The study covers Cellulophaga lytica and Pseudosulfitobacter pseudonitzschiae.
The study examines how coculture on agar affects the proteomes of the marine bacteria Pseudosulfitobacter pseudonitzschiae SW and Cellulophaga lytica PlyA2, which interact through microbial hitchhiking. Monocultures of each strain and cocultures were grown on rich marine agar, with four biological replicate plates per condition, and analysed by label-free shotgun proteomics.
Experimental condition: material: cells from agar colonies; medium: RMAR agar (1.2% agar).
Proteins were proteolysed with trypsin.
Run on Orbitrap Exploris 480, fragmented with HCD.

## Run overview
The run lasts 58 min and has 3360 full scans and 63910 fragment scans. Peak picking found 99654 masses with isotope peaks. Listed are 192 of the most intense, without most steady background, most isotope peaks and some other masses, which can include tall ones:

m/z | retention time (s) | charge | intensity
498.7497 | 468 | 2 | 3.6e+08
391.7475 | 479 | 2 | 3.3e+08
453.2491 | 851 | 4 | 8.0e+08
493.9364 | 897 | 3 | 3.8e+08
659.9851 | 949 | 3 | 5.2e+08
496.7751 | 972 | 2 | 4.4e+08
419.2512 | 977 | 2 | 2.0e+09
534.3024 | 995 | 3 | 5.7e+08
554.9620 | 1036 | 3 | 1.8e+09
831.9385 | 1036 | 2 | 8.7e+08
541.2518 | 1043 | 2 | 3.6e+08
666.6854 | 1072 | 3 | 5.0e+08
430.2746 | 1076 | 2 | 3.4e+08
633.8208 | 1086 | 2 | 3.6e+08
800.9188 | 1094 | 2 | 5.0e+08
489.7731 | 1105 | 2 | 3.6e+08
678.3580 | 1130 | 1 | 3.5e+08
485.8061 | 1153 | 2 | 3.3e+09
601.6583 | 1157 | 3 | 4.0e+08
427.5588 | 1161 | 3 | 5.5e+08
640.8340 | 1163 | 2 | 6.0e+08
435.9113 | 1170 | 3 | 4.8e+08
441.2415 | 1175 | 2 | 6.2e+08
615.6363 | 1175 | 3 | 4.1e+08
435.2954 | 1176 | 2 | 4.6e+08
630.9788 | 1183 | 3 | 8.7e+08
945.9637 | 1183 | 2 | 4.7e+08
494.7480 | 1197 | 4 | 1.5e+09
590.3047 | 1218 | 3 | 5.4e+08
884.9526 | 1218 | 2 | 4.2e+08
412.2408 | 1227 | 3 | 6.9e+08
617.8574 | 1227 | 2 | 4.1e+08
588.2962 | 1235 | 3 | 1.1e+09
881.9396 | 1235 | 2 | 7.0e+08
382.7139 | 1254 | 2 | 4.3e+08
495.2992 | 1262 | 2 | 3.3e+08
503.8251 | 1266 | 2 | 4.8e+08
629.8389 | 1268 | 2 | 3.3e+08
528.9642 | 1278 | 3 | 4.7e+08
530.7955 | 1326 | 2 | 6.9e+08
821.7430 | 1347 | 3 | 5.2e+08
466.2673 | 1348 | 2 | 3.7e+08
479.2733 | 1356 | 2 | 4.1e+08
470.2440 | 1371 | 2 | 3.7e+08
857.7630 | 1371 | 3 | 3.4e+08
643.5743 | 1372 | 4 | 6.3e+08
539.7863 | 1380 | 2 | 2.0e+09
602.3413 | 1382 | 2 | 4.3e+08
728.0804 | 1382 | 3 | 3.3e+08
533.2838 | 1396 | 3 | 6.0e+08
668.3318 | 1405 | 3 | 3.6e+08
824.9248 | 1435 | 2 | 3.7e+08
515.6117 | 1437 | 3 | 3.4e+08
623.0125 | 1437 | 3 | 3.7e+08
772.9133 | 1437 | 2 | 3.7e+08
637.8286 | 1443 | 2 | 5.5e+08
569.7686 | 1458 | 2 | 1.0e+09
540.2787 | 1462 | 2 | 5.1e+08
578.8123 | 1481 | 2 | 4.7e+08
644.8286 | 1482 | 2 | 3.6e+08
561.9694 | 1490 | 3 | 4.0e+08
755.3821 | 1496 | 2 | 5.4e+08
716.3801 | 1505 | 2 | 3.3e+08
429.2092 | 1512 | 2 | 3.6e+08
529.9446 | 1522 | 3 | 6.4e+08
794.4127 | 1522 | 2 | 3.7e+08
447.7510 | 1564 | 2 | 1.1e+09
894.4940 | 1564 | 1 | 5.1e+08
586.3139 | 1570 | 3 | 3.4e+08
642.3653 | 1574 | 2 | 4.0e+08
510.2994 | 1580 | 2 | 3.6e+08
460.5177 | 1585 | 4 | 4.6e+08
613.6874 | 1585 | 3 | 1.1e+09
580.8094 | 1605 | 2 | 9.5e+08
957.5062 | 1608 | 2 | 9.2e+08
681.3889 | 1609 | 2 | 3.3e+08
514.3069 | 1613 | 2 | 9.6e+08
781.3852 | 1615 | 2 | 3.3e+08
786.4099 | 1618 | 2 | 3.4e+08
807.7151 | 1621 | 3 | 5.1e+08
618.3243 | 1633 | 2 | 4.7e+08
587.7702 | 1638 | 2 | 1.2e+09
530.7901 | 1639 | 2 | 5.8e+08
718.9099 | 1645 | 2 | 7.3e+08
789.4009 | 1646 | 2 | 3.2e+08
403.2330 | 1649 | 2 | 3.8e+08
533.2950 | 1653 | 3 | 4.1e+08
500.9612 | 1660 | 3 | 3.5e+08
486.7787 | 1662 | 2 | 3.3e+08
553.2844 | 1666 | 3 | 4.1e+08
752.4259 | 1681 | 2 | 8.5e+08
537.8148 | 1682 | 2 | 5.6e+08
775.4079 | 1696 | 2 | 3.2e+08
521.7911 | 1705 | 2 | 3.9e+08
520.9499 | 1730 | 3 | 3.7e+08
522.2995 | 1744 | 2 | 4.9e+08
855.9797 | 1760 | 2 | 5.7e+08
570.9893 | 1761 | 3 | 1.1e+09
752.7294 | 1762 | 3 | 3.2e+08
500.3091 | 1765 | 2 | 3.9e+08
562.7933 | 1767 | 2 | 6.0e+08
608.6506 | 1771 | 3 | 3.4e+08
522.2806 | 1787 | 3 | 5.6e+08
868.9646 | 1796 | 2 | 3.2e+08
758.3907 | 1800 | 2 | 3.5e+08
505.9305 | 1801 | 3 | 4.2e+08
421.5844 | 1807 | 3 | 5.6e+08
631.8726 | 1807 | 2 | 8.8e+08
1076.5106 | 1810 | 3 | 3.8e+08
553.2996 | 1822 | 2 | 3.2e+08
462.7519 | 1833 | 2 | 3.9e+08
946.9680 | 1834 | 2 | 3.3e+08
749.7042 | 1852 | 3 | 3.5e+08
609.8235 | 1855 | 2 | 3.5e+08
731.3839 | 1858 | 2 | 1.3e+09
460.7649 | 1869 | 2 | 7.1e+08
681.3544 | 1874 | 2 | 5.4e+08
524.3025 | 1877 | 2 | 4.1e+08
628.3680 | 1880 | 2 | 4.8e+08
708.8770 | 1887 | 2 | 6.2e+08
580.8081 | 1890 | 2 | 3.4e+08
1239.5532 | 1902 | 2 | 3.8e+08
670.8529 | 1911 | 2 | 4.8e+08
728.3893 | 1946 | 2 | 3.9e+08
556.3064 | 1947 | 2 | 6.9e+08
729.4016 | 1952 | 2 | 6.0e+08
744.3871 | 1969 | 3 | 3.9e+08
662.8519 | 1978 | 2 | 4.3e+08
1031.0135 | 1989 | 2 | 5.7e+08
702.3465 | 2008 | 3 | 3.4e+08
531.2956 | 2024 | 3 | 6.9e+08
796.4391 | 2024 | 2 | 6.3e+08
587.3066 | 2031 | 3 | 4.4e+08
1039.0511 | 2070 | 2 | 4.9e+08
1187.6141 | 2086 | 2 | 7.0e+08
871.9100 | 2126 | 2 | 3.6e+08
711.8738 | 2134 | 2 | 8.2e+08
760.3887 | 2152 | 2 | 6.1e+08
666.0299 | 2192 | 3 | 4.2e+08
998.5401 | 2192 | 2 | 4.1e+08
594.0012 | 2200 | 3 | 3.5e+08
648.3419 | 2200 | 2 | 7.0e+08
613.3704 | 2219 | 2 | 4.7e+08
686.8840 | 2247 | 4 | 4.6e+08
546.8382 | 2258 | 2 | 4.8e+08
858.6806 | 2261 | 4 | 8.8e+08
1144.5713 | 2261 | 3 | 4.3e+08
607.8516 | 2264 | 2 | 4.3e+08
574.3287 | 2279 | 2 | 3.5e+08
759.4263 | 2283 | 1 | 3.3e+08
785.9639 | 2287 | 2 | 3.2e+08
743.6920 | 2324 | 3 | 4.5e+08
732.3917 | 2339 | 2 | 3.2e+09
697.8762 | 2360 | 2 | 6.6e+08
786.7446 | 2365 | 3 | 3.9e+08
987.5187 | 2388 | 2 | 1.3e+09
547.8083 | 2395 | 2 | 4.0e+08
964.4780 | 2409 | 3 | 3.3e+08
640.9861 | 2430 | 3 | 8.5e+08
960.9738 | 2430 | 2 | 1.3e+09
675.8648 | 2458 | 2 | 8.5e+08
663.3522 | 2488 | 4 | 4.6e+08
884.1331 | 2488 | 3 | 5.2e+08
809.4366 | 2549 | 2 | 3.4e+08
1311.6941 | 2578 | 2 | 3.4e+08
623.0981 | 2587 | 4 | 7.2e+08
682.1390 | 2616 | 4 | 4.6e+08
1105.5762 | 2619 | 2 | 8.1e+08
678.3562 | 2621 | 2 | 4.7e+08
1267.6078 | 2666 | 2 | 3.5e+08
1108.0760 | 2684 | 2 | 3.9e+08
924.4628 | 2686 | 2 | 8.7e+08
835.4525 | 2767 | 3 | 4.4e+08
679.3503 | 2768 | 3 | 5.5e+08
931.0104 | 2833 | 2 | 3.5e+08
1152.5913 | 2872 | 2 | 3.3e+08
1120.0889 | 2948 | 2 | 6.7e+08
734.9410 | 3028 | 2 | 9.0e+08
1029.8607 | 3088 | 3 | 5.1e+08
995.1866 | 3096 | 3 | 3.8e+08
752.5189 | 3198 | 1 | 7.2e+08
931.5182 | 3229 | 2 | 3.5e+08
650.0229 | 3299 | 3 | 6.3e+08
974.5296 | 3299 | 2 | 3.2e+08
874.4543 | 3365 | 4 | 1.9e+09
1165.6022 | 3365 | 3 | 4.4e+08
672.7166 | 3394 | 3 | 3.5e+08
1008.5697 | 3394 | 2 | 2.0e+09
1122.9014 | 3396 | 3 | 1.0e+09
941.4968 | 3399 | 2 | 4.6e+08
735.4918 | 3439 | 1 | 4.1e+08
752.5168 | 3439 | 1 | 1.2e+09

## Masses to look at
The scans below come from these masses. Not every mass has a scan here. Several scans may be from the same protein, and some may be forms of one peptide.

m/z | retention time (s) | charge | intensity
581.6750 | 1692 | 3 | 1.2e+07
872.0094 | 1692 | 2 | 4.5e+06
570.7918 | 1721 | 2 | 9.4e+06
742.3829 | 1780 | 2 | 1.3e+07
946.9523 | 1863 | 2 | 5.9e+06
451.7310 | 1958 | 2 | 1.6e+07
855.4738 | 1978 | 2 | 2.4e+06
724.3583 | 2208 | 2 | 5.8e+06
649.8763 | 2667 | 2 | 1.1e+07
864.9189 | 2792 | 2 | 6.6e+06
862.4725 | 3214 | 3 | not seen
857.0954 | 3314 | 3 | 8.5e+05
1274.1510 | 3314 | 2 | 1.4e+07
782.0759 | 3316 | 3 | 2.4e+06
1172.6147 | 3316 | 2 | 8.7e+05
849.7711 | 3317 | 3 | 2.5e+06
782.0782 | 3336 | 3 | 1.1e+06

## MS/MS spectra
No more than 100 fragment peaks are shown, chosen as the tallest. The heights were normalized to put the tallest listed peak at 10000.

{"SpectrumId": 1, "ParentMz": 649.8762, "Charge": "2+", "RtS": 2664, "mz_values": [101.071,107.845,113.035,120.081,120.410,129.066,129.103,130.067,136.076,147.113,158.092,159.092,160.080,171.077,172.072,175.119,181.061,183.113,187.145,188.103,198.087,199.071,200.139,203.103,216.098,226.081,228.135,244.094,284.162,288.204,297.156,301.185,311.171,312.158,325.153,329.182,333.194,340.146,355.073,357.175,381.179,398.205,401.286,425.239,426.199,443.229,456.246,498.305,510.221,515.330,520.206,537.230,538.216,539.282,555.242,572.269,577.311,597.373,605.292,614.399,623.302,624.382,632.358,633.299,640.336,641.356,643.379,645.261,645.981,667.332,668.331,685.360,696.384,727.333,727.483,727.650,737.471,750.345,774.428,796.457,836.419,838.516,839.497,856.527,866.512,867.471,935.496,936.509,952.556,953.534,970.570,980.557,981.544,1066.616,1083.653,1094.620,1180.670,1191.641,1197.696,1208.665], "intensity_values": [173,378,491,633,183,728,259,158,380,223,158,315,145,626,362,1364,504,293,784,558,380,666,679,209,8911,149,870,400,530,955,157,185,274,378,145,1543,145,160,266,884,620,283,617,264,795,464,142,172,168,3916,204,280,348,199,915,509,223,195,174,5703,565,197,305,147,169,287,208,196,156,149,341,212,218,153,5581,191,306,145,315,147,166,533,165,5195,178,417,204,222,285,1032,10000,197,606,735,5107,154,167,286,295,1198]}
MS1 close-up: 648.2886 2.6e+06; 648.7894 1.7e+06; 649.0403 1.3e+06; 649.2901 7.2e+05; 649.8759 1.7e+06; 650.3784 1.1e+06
What each peak is:
  158.092 y1-NH3
  175.119 y1
  188.103 a2
  198.087 b2-H2O
  199.071 b2-NH3
  200.139 NL-CO internal
  216.098 b2
  226.081 NE-H2O internal
  228.135 NL internal
  244.094 NE internal
  288.204 y2
  301.185 a3
  311.171 b3-H2O
  312.158 b3-NH3
  329.182 b3
  357.175 LNE internal
  401.286 y3
  426.199 b4-NH3
  443.229 b4
  456.246 NELV internal
  498.305 y4-NH3
  515.330 y4
  555.242 b5-NH3
  572.269 b5
  597.373 y5-NH3
  614.399 y5
  641.356 parent-NH3++
  668.331 b6-NH3
  727.483 y6
  838.516 y7-H2O
  839.497 y7-NH3
  856.527 y7
  952.556 y8-H2O
  953.534 y8-NH3
  970.570 y8
  1083.653 y9
  1180.670 y10-NH3
  1197.696 y10
Call: TNLNELVNLLR
Estimated confidence: 99%
From: UDP-glucose 4-epimerase (Celly_2640, F0R9W2)

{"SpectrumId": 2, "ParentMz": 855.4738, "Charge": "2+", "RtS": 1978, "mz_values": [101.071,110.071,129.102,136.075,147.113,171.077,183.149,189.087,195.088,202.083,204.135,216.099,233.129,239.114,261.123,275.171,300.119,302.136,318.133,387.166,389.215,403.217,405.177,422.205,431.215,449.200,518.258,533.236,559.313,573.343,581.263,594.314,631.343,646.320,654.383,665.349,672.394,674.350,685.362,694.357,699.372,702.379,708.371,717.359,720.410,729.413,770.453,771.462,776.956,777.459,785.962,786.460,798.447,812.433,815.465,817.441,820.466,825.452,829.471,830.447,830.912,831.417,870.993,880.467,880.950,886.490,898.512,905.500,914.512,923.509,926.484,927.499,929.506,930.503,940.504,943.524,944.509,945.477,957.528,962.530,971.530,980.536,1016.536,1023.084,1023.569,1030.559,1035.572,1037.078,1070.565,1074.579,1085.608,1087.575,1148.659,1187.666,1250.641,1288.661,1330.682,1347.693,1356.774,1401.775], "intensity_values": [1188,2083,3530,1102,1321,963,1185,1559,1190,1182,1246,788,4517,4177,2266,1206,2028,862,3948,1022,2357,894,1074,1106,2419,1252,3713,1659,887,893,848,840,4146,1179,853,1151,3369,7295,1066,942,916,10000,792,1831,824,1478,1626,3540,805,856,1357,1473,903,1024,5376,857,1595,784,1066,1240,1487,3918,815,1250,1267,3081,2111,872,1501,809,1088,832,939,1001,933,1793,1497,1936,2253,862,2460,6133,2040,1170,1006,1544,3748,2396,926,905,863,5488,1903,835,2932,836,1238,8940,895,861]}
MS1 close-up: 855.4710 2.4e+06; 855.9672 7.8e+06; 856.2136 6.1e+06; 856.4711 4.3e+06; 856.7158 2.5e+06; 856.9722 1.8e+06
What each peak is:
  101.071 imm Q
  110.071 imm H
  302.136 b3
  449.200 b4
  770.453 y8
  812.433 b7
  898.512 y9
  1035.572 y10
  1148.659 y11
Call: SVDFILHQAALGSVPR
Estimated confidence: 90%
From: UDP-glucose 4-epimerase (Celly_2640, F0R9W2)

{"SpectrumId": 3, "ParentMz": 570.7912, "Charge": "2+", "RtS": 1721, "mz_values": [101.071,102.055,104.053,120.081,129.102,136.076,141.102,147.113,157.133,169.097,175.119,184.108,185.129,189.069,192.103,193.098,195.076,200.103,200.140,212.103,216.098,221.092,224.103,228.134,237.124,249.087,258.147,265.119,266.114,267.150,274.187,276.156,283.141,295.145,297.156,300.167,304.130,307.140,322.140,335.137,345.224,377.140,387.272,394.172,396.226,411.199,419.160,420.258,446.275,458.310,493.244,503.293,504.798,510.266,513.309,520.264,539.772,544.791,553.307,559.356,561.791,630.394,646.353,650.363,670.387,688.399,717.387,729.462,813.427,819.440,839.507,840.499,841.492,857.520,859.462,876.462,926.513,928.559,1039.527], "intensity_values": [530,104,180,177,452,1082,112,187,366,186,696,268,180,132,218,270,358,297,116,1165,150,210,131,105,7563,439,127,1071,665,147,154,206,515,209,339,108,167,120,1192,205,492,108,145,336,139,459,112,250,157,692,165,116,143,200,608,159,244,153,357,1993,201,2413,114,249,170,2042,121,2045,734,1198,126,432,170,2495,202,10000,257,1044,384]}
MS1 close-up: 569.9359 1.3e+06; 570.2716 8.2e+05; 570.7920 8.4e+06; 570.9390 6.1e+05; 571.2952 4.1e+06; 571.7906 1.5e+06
What each peak is:
  102.055 imm E
  104.053 imm M
  136.076 imm Y
  175.119 y1
  189.069 GM internal
  193.098 YG-CO internal
  221.092 YG internal
  237.124 a2
  265.119 b2
  304.130 b3-H2O
  322.140 b3
  345.224 y3
  419.160 GMET internal
  458.310 y4
  520.264 y9++
  559.356 y5
  670.387 y6-H2O
  688.399 y6
  819.440 y7
  876.462 y8
  1039.527 y9
Call: TYGMETIGLR
Estimated confidence: 99%
From: UDP-glucose 4-epimerase (Celly_2640, F0R9W2)

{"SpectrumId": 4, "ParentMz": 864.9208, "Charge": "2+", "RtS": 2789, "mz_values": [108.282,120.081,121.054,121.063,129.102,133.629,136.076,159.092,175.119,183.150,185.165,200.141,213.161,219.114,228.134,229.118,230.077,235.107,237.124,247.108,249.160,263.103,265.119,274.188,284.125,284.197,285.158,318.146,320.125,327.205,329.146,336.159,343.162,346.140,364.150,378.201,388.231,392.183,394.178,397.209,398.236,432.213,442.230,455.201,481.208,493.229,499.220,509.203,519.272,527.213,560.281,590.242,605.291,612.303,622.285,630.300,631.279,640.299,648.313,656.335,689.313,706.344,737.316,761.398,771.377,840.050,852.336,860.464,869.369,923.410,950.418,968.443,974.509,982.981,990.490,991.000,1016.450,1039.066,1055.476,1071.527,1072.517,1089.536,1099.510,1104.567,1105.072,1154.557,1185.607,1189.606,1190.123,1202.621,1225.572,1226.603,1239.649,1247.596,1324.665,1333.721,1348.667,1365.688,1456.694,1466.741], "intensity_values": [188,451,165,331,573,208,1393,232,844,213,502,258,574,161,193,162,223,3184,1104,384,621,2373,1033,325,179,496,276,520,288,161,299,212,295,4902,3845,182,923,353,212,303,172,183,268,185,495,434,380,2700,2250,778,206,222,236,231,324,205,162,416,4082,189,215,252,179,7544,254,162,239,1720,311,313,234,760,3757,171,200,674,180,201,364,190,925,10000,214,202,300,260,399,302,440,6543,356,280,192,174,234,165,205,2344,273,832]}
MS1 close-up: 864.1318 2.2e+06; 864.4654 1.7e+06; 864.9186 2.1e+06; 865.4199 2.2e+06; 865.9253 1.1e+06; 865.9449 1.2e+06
What each peak is:
  120.081 imm F
  136.076 imm Y
  175.119 y1
  185.165 VI-CO internal
  213.161 VI internal
  229.118 ID internal
  230.077 DN internal
  235.107 a2
  237.124 TY-CO internal
  247.108 TY-H2O internal
  263.103 b2
  265.119 TY internal
  274.188 y2
  327.205 NVI internal
  329.146 DNV internal
  336.159 a3
  343.162 IDN internal
  346.140 b3-H2O
  364.150 b3
  378.201 TYI internal
  388.231 y3
  392.183 YID internal
  442.230 IDNV internal
  493.229 TYID internal
  499.220 a4
  509.203 b4-H2O
  519.272 y4
  527.213 b4
  612.303 a5
  622.285 b5-H2O
  630.300 y5-H2O
  640.299 b5
  648.313 y5
  737.316 b6-H2O
  761.398 y6
  852.336 b7-NH3
  860.464 y7
  869.369 b7
  950.418 b8-H2O
  968.443 b8
  974.509 y8
  1071.527 y9-H2O
  1072.517 y9-NH3
  1089.536 y9
  1202.621 y10
  1348.667 y11-NH3
  1365.688 y11
  1466.741 y12
Call: DFTYIDNVIEMNVR
Estimated confidence: 99%
From: UDP-glucose 4-epimerase (Celly_2640, F0R9W2)

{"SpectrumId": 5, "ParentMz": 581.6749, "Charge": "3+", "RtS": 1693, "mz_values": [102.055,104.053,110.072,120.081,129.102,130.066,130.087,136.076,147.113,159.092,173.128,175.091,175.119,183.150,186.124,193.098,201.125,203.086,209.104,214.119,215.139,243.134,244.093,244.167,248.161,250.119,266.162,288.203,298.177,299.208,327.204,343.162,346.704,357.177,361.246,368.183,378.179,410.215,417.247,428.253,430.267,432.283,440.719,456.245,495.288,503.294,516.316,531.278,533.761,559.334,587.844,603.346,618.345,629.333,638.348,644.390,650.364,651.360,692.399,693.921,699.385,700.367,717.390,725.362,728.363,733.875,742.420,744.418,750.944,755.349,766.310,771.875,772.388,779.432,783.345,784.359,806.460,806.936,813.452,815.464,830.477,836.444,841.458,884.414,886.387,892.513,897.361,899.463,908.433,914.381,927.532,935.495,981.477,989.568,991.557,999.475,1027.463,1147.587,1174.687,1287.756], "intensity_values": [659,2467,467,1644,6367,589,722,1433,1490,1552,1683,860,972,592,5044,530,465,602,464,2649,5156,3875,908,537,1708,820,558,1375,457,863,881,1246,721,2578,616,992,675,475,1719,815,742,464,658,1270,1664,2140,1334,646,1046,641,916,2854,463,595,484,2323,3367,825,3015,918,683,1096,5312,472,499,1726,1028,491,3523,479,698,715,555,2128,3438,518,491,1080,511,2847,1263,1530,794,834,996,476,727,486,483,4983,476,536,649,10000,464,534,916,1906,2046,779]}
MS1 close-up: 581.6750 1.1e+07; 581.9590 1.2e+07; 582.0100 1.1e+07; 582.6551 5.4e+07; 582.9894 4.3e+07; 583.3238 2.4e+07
What each peak is:
  102.055 imm E
  129.102 y1-H2O
  130.087 y1-NH3
  136.076 imm Y
  147.113 y1
  215.139 a2
  243.134 b2
  248.161 y2
  298.177 y5++
  299.208 IGK internal
  327.204 NVI internal
  343.162 ENV internal
  346.704 y6++
  357.177 b3
  361.246 y3
  417.247 b8-H2O++
  428.253 a4
  432.283 y4
  456.245 b4
  495.288 y9++
  559.334 y10++
  587.844 y11++
  629.333 PLSPYA internal
  644.390 y12++
  692.399 y6
  693.921 y13++
  750.944 y14++
  779.432 y7
  806.460 y15-H2O++
  815.464 y15++
  892.513 y8
  989.568 y9
  1174.687 y11
  1287.756 y12
Call: IENVIGKPLSPYAITK
Estimated confidence: 99%
From: UDP-glucose 4-epimerase (Celly_2640, F0R9W2)

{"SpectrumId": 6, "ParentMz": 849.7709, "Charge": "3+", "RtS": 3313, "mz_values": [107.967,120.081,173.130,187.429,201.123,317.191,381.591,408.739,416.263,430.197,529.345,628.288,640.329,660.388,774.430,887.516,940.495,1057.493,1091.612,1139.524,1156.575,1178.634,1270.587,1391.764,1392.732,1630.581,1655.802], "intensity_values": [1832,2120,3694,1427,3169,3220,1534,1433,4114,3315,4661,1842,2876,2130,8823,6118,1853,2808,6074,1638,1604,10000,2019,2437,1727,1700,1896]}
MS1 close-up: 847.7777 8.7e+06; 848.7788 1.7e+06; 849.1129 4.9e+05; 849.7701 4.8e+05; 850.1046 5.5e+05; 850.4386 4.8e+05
What each peak is:
  120.081 imm F
  173.130 a2
  201.123 b2
  317.191 y3
  416.263 y4
  430.197 b4
  529.345 y5
  640.329 b6
  660.388 y6
  774.430 y7
  887.516 y8
  1057.493 b10
  1091.612 y10
  1139.524 b11-NH3
  1178.634 y11
  1270.587 b12
  1391.764 y13
Call: SINDPITSNDVNVSGFLNMLVAAR
Estimated confidence: 99%
From: UDP-glucose 4-epimerase (Celly_2640, F0R9W2)

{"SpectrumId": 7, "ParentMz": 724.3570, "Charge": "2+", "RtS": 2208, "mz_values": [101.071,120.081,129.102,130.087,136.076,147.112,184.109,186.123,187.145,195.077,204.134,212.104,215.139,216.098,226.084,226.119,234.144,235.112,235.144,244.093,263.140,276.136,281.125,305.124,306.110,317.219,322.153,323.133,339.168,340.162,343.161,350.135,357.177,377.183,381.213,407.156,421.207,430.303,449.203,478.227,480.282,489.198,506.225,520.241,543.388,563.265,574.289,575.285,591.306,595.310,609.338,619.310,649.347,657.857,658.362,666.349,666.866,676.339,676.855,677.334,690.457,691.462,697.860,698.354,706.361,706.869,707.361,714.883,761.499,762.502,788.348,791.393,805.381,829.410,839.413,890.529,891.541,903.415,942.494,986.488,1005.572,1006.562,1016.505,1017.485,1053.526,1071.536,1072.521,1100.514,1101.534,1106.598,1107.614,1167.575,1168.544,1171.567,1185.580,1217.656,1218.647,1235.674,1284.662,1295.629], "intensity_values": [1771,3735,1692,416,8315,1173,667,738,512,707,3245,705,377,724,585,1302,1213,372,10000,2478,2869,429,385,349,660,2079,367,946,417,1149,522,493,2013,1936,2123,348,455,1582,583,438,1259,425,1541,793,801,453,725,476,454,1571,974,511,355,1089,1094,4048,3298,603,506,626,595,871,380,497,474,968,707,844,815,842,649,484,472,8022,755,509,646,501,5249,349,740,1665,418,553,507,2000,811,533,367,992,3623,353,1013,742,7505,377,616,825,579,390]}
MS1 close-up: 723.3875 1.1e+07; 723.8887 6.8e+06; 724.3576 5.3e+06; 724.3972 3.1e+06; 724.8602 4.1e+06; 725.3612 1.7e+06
What each peak is:
  120.081 imm F
  129.102 y1-H2O
  130.087 y1-NH3
  136.076 imm Y
  147.112 y1
  216.098 NE-CO internal
  226.084 NE-H2O internal
  234.144 y2
  235.144 a2
  244.093 NE internal
  263.140 b2
  339.168 NEL-H2O internal
  343.161 VNE internal
  350.135 YAD internal
  357.177 NEL internal
  377.183 b3
  381.213 y3
  449.203 YADV internal
  478.227 a4
  480.282 y4
  489.198 b4-NH3
  506.225 b4
  520.241 NELY internal
  595.310 y5
  619.310 b5
  666.349 y6
  829.410 y7
  942.494 y8
  1053.526 y9-H2O
  1071.536 y9
  1167.575 y10-H2O
  1168.544 y10-NH3
  1185.580 y10
Call: YVNELYADVFSK
Estimated confidence: 90%
From: UDP-glucose 4-epimerase (Celly_2640, F0R9W2)
Probable co-eluting peptide: NPQTDEAFLLLGK (2+), giving y2 204.134, b2 212.104, y3 317.219, b3 340.162, y4 430.303, y5 543.388, y6 690.457, y8 890.529

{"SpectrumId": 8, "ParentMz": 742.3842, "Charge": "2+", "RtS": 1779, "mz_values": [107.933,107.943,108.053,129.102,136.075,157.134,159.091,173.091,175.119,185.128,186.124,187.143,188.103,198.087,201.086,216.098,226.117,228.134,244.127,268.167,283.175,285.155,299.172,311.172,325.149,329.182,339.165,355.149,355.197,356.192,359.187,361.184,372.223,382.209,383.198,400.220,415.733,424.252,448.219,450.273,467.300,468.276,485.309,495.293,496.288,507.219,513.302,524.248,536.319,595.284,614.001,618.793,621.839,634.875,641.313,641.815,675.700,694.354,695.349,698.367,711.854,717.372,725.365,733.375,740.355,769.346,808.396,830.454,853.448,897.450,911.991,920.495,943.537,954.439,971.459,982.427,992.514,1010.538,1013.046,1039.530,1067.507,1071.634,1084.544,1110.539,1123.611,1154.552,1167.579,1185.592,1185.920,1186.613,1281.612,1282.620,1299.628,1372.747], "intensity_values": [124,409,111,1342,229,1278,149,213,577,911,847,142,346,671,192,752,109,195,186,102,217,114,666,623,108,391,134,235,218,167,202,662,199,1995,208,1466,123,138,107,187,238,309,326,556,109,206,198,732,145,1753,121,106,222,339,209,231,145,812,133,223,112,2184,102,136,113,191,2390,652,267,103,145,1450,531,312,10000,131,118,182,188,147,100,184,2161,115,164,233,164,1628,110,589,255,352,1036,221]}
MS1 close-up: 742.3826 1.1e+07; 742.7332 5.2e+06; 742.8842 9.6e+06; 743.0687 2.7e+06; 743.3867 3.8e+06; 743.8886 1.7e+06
What each peak is:
  136.075 imm Y
  157.134 a2
  175.119 y1
  185.128 b2
  188.103 NT-CO internal
  198.087 NT-H2O internal
  216.098 NT internal
  228.134 LN internal
  285.155 NVA internal
  299.172 b3
  311.172 LNT-H2O internal
  329.182 LNT internal
  339.165 y6-NH3++
  361.184 y3
  372.223 a4
  382.209 b4-H2O
  400.220 b4
  448.219 YNVA internal
  485.309 a5
  495.293 b5-H2O
  507.219 y4-NH3
  513.302 b5
  524.248 y4
  595.284 y5
  641.313 y11-H2O++
  641.815 y11-H2O++ iso1
  694.354 y6
  733.375 parent-H2O++
  808.396 y7
  954.439 y8-NH3
  971.459 y8
  1067.507 y9-NH3
  1084.544 y9
  1167.579 y10-H2O
  1185.592 y10
  1281.612 y11-H2O
  1282.620 y11-NH3
  1299.628 y11
Call: ALNTIYNVAYGER
Estimated confidence: 99%
From: UDP-glucose 4-epimerase (Celly_2640, F0R9W2)
Probable co-eluting peptide: AEGKPEQIWDKILPGKMER (3+), giving b2 201.086, y6 717.372, b7 740.355, y7 830.454, b8 853.448, y8 943.537, y9 1071.634, b10 1154.552, y11 1372.747

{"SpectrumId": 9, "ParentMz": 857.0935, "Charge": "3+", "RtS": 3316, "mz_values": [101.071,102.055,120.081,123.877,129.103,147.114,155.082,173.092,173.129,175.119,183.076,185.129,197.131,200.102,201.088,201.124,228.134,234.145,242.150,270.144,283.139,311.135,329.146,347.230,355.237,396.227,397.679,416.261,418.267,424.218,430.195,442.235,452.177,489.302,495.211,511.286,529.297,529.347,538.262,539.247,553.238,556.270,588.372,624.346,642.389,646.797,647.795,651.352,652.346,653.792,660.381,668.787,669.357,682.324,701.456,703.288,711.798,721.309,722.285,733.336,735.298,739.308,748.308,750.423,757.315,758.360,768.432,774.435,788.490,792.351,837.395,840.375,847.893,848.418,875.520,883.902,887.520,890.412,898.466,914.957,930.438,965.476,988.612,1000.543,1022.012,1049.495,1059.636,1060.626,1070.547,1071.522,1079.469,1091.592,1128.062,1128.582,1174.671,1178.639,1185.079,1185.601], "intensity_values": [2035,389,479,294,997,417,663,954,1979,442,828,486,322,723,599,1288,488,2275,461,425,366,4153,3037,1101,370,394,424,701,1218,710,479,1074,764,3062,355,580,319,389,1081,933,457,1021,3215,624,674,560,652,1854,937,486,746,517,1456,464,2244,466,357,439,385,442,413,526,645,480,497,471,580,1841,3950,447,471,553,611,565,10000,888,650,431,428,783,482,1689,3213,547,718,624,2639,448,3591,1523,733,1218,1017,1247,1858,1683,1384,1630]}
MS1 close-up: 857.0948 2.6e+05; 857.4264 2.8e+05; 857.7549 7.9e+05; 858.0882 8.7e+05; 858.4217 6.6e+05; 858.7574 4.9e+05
Against scan 6, this peptide measures about 21.97 Da heavier. Recurring here: scan 6's b4, y4, y5, y6, y7, y8, y10 and y11. Moved by the same mass: that scan's b10 to 1079.469.
What each peak is:
  120.081 imm F
  173.129 a2
  175.119 y1
  201.124 b2
  242.150 VAA internal
  355.237 LVAA internal
  416.261 y4
  430.195 b4
  529.347 y5
  660.381 y6
  774.435 y7
  887.520 y8
  914.957 y17++
  965.476 y18++
  1022.012 y19++
  1070.547 y20++
  1079.469 b10
  1091.592 y10
  1128.062 y21++
  1178.639 y11
  1185.079 y22++
Call: SINDPITSNDVNVSGFLNMLVAAR with a sodium ion in place of a proton (+21.982 Da) (unlocalised)
Estimated confidence: 90%
From: UDP-glucose 4-epimerase (Celly_2640, F0R9W2)

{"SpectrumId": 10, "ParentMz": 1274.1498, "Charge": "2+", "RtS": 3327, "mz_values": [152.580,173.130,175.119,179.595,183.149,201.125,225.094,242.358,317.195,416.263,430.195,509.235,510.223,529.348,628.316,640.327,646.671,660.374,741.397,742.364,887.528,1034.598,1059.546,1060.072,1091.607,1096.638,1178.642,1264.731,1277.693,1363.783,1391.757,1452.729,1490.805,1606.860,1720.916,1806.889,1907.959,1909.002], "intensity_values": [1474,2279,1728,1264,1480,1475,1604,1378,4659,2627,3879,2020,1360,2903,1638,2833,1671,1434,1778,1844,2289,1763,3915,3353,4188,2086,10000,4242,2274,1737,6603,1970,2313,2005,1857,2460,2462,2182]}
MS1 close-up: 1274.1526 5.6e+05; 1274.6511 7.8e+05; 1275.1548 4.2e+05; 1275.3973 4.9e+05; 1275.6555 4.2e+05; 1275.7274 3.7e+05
Same neutral mass as scan 6, in a different charge state and at about the same time. The peaks in common include scan 6's y3, y4, y5, y6, y8, y10, y11 and y13.
What each peak is:
  173.130 a2
  175.119 y1
  201.125 b2
  317.195 y3
  416.263 y4
  430.195 b4
  509.235 b5-H2O
  510.223 b5-NH3
  529.348 y5
  640.327 b6
  660.374 y6
  887.528 y8
  1034.598 y9
  1059.546 y20++
  1091.607 y10
  1178.642 y11
  1277.693 y12
  1391.757 y13
  1490.805 y14
  1806.889 y17
  1907.959 y18
Call: SINDPITSNDVNVSGFLNMLVAAR
Estimated confidence: 99%
From: UDP-glucose 4-epimerase (Celly_2640, F0R9W2)

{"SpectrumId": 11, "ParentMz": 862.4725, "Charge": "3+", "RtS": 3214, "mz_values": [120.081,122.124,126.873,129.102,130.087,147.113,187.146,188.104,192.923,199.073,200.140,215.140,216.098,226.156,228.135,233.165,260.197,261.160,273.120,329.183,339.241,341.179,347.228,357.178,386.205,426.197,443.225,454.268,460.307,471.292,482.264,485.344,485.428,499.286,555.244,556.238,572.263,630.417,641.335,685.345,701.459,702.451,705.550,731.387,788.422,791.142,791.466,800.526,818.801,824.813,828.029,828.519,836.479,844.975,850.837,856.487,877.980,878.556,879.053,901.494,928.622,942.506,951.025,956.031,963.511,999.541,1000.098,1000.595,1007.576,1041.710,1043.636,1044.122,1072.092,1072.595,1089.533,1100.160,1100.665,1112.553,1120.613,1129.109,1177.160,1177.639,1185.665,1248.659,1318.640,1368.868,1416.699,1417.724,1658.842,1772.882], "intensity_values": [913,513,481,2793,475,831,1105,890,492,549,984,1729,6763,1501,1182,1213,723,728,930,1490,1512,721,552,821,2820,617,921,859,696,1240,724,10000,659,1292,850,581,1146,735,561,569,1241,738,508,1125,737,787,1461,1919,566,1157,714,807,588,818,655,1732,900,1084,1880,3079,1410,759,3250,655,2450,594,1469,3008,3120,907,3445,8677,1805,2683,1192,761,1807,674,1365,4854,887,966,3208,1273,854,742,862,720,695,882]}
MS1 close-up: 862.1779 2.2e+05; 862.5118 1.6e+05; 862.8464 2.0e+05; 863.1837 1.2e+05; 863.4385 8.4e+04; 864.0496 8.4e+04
Compared with scan 1, the neutral mass is about 1286.66 Da heavier. The peaks in common include that scan's b2, b3, b4 and b5.
What each peak is:
  120.081 imm F
  129.102 y1-H2O
  130.087 y1-NH3
  147.113 y1
  188.104 a2
  199.073 b2-NH3
  200.140 NL-CO internal
  216.098 b2
  226.156 PK internal
  228.135 NL internal
  260.197 y2
  329.183 b3
  339.241 PKI internal
  341.179 DPK internal
  357.178 LNE internal
  426.197 b4-NH3
  443.225 b4
  454.268 DPKI internal
  482.264 y8++
  485.344 y4
  555.244 b5-NH3
  572.263 b5
  685.345 b6
  731.387 y12++
  901.494 y15++
  942.506 y16-NH3++
  951.025 y16++
  963.511 y8
  1007.576 y17++
  1072.092 y18++
  1072.595 y18++ iso1
  1120.613 y19-NH3++
  1129.109 y19++
  1177.160 y20-NH3++
  1185.665 y20++
Call: TNLNELVNLLRDNLSEFDPKIK
Estimated confidence: 99%
From: UDP-glucose 4-epimerase (Celly_2640, F0R9W2)

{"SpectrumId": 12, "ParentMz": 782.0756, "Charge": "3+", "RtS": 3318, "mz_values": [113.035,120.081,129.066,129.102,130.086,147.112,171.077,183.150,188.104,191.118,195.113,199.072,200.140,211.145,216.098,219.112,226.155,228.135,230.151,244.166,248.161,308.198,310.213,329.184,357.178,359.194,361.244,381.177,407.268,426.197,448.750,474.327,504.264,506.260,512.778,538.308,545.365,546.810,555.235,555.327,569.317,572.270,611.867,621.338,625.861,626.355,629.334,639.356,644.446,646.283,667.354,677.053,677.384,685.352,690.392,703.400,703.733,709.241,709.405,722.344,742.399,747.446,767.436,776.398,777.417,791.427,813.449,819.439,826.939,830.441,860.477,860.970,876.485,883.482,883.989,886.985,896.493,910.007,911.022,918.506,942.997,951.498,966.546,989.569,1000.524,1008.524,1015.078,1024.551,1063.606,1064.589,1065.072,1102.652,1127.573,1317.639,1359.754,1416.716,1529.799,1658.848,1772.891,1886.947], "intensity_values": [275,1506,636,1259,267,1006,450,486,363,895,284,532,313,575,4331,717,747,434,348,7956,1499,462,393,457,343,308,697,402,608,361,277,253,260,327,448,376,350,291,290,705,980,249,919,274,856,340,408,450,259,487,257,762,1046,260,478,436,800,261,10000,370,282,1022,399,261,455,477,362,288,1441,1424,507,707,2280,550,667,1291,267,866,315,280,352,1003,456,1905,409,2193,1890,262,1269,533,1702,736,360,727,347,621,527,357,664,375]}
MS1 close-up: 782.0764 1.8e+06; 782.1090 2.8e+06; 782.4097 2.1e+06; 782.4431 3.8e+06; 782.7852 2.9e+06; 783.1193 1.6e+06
Relative to scan 11, this peptide measures about 241.19 Da lighter. Shared peaks include scan 11's b2, b3, b5, b6 and y1. Shifted by that mass, divided by the ion's charge: that scan's y16++ to 830.441 (y14++ here), y17++ to 886.985 (y15++ here), y18++ to 951.498 (y16++ here), y19++ to 1008.524 (y17++ here), y20++ to 1065.072 (y18++ here).
What each peak is:
  120.081 imm F
  129.102 y1-H2O
  130.086 y1-NH3
  147.112 y1
  188.104 a2
  199.072 b2-NH3
  216.098 b2
  226.155 y2-H2O
  244.166 y2
  329.184 b3
  357.178 LNE internal
  359.194 y3
  426.197 b4-NH3
  506.260 y4
  555.235 b5-NH3
  572.270 b5
  685.352 b6
  722.344 y6
  776.398 parent-NH3+++
  830.441 y14++
  886.985 y15++
  942.997 y16-NH3++
  951.498 y16++
  1008.524 y17++
  1065.072 y18++
Call: TNLNELVNLLRDNLSEFDPK
Estimated confidence: 99%
From: UDP-glucose 4-epimerase (Celly_2640, F0R9W2)

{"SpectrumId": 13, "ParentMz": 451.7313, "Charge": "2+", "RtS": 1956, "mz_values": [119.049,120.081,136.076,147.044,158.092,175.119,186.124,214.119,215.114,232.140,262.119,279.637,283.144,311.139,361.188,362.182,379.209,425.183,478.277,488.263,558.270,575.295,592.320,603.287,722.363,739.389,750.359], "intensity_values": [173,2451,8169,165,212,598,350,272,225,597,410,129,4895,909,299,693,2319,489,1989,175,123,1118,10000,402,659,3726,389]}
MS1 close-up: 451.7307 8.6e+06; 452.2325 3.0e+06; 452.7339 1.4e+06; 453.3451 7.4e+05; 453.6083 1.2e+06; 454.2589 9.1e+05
What each peak is:
  120.081 imm F
  136.076 imm Y
  158.092 y1-NH3
  175.119 y1
  186.124 NV-CO internal
  214.119 NV internal
  215.114 y2-NH3
  232.140 y2
  262.119 FN internal
  283.144 a2
  311.139 b2
  361.188 FNV internal
  362.182 y3-NH3
  379.209 y3
  425.183 b3
  478.277 y4
  575.295 y5-NH3
  592.320 y5
  722.363 y6-NH3
  739.389 y6
Call: YFNVFGR
Estimated confidence: 99%
From: UDP-glucose 4-epimerase (Celly_2640, F0R9W2)

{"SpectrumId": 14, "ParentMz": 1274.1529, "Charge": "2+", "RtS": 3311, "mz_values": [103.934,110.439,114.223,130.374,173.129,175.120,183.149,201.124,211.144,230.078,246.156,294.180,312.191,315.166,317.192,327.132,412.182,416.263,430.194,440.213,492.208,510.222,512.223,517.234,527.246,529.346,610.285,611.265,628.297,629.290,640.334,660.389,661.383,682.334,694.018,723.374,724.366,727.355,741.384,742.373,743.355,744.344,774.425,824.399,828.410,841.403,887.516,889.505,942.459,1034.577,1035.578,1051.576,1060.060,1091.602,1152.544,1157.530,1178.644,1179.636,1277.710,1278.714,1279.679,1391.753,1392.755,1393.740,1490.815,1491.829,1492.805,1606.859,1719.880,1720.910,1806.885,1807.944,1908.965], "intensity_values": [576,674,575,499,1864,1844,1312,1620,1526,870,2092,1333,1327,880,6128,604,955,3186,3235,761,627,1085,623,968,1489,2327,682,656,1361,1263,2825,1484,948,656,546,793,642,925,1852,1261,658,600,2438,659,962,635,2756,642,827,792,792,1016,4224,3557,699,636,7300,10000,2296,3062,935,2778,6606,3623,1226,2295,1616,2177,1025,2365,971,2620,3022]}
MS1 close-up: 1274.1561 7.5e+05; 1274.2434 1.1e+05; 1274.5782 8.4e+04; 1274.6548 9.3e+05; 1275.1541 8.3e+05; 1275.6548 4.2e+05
Same neutral mass as scan 6, in a different charge state and at about the same time. Shared peaks include scan 6's y4, y5, y6, y7, y8, y10, y11 and y13.
What each peak is:
  173.129 a2
  175.120 y1
  183.149 PI-CO internal
  201.124 b2
  211.144 PI internal
  230.078 ND internal
  246.156 y2
  294.180 PIT-H2O internal
  312.191 PIT internal
  315.166 b3
  317.192 y3
  327.132 NDP internal
  412.182 b4-H2O
  416.263 y4
  430.194 b4
  440.213 INDP internal
  510.222 b5-NH3
  527.246 b5
  529.346 y5
  628.297 PITSND internal
  640.334 b6
  660.389 y6
  723.374 b7-H2O
  724.366 b7-NH3
  741.384 b7
  774.425 y7
  828.410 b8
  887.516 y8
  942.459 b9
  1034.577 y9
  1035.578 y9 iso1
  1091.602 y10
  1178.644 y11
  1277.710 y12
  1278.714 y12 iso1
  1391.753 y13
  1490.815 y14
  1719.880 y16
  1806.885 y17
Call: SINDPITSNDVNVSGFLNMLVAAR
Estimated confidence: 99%
From: UDP-glucose 4-epimerase (Celly_2640, F0R9W2)

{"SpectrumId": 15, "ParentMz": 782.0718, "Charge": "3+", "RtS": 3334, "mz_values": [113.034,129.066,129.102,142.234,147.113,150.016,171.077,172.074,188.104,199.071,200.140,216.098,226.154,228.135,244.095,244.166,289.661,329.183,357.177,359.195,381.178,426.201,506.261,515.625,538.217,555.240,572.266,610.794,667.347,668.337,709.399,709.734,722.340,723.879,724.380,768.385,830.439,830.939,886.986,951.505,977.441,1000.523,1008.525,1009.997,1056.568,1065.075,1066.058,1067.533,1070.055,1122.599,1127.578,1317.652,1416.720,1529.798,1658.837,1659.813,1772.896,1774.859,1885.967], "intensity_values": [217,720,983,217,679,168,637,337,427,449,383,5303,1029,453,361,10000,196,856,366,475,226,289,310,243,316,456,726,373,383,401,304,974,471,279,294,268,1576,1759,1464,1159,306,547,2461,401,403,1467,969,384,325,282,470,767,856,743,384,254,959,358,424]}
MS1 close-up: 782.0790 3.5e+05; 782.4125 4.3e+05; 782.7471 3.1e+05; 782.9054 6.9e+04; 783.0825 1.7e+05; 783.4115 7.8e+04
Same precursor as scan 12 and at about the same time. Recurring here: scan 12's y3, y4, y6, y14++, y15++, y16++, y17++ and y18++.
What each peak is:
  129.102 y1-H2O
  147.113 y1
  188.104 a2
  199.071 b2-NH3
  200.140 NL-CO internal
  216.098 b2
  226.154 y2-H2O
  228.135 NL internal
  244.095 NE internal
  244.166 y2
  329.183 b3
  357.177 LNE internal
  359.195 y3
  426.201 b4-NH3
  506.261 y4
  555.240 b5-NH3
  572.266 b5
  610.794 y10++
  667.347 y11++
  668.337 b6-NH3
  722.340 y6
  723.879 y12++
  724.380 y12++ iso1
  830.439 y14++
  830.939 y14++ iso1
  886.986 y15++
  951.505 y16++
  1008.525 y17++
  1056.568 y18-NH3++
  1065.075 y18++
Call: TNLNELVNLLRDNLSEFDPK
Estimated confidence: 90%
From: UDP-glucose 4-epimerase (Celly_2640, F0R9W2)

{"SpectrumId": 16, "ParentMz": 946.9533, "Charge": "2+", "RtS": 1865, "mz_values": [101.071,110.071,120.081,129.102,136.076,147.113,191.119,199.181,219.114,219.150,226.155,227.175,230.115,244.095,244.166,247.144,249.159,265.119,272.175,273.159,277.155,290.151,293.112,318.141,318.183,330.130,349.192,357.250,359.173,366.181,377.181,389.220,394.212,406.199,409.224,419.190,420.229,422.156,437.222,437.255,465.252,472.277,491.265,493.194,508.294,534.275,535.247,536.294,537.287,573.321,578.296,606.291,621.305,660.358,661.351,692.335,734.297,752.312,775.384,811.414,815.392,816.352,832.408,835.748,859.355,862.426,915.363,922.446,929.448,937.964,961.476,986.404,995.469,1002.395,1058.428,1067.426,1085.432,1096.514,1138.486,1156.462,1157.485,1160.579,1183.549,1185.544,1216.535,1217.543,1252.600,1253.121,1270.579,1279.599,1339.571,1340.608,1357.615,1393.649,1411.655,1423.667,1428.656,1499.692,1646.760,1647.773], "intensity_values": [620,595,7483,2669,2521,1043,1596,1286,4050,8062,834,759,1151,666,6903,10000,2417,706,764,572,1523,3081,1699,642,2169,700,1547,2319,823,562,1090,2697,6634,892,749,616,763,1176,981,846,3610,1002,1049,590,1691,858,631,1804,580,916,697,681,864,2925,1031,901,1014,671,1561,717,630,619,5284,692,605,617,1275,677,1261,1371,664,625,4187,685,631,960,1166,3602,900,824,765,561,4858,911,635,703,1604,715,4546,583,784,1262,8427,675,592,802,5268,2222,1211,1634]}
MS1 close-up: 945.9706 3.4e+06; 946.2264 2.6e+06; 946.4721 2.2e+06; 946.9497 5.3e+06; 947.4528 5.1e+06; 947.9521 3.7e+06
What each peak is:
  120.081 imm F
  129.102 y1-H2O
  136.076 imm Y
  147.113 y1
  191.119 FA-CO internal
  219.114 FA internal
  219.150 a2
  226.155 y2-H2O
  230.115 AAS internal
  244.166 y2
  247.144 b2
  265.119 TY internal
  290.151 FAA internal
  318.183 VFA internal
  357.250 y3
  377.181 FAAS internal
  389.220 VFAA internal
  394.212 b3
  437.255 a4
  465.252 b4
  472.277 y4
  508.294 a5
  536.294 b5
  573.321 y5
  660.358 y6
  692.335 b7-H2O
  775.384 y7
  832.408 y8
  995.469 y9
  1096.514 y10
  1183.549 y11
  1270.579 y12
  1357.615 y13
  1428.656 y14
  1499.692 y15
  1646.760 y16
  1647.773 y16 iso1
Call: FVFAASSSTYGDSTDLPK
Estimated confidence: 99%
From: UDP-glucose 4-epimerase (Celly_2640, F0R9W2)

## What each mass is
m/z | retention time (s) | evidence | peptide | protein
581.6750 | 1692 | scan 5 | IENVIGKPLSPYAITK | UDP-glucose 4-epimerase (F0R9W2)
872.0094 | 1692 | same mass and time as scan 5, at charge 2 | IENVIGKPLSPYAITK | UDP-glucose 4-epimerase (F0R9W2)
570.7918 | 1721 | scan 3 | TYGMETIGLR | UDP-glucose 4-epimerase (F0R9W2)
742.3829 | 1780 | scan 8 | ALNTIYNVAYGER | UDP-glucose 4-epimerase (F0R9W2)
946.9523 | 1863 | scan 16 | FVFAASSSTYGDSTDLPK | UDP-glucose 4-epimerase (F0R9W2)
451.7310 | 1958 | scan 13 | YFNVFGR | UDP-glucose 4-epimerase (F0R9W2)
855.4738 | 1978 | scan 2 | SVDFILHQAALGSVPR | UDP-glucose 4-epimerase (F0R9W2)
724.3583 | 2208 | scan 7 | YVNELYADVFSK | UDP-glucose 4-epimerase (F0R9W2)
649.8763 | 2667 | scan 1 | TNLNELVNLLR | UDP-glucose 4-epimerase (F0R9W2)
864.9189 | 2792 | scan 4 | DFTYIDNVIEMNVR | UDP-glucose 4-epimerase (F0R9W2)
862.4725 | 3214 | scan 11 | TNLNELVNLLRDNLSEFDPKIK | UDP-glucose 4-epimerase (F0R9W2)
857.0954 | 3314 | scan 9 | SINDPITSNDVNVSGFLNMLVAAR with a sodium ion in place of a proton (+21.982 Da); the site is not settled | UDP-glucose 4-epimerase (F0R9W2)
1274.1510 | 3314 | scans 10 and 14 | SINDPITSNDVNVSGFLNMLVAAR | UDP-glucose 4-epimerase (F0R9W2)
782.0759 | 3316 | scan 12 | TNLNELVNLLRDNLSEFDPK | UDP-glucose 4-epimerase (F0R9W2)
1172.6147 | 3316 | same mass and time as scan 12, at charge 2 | TNLNELVNLLRDNLSEFDPK | UDP-glucose 4-epimerase (F0R9W2)
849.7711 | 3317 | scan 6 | SINDPITSNDVNVSGFLNMLVAAR | UDP-glucose 4-epimerase (F0R9W2)
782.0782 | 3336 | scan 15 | TNLNELVNLLRDNLSEFDPK | UDP-glucose 4-epimerase (F0R9W2)

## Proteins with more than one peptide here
- Scans 1, 2, 3, 4, 5, 6, 7, 8, 9, 10, 11, 12, 13, 14, 15 and 16: 12 peptides of UDP-glucose 4-epimerase (Celly_2640, F0R9W2). These scans cover residues 80-119, 126-188, 224-237 and 246-280 of its 332 residues.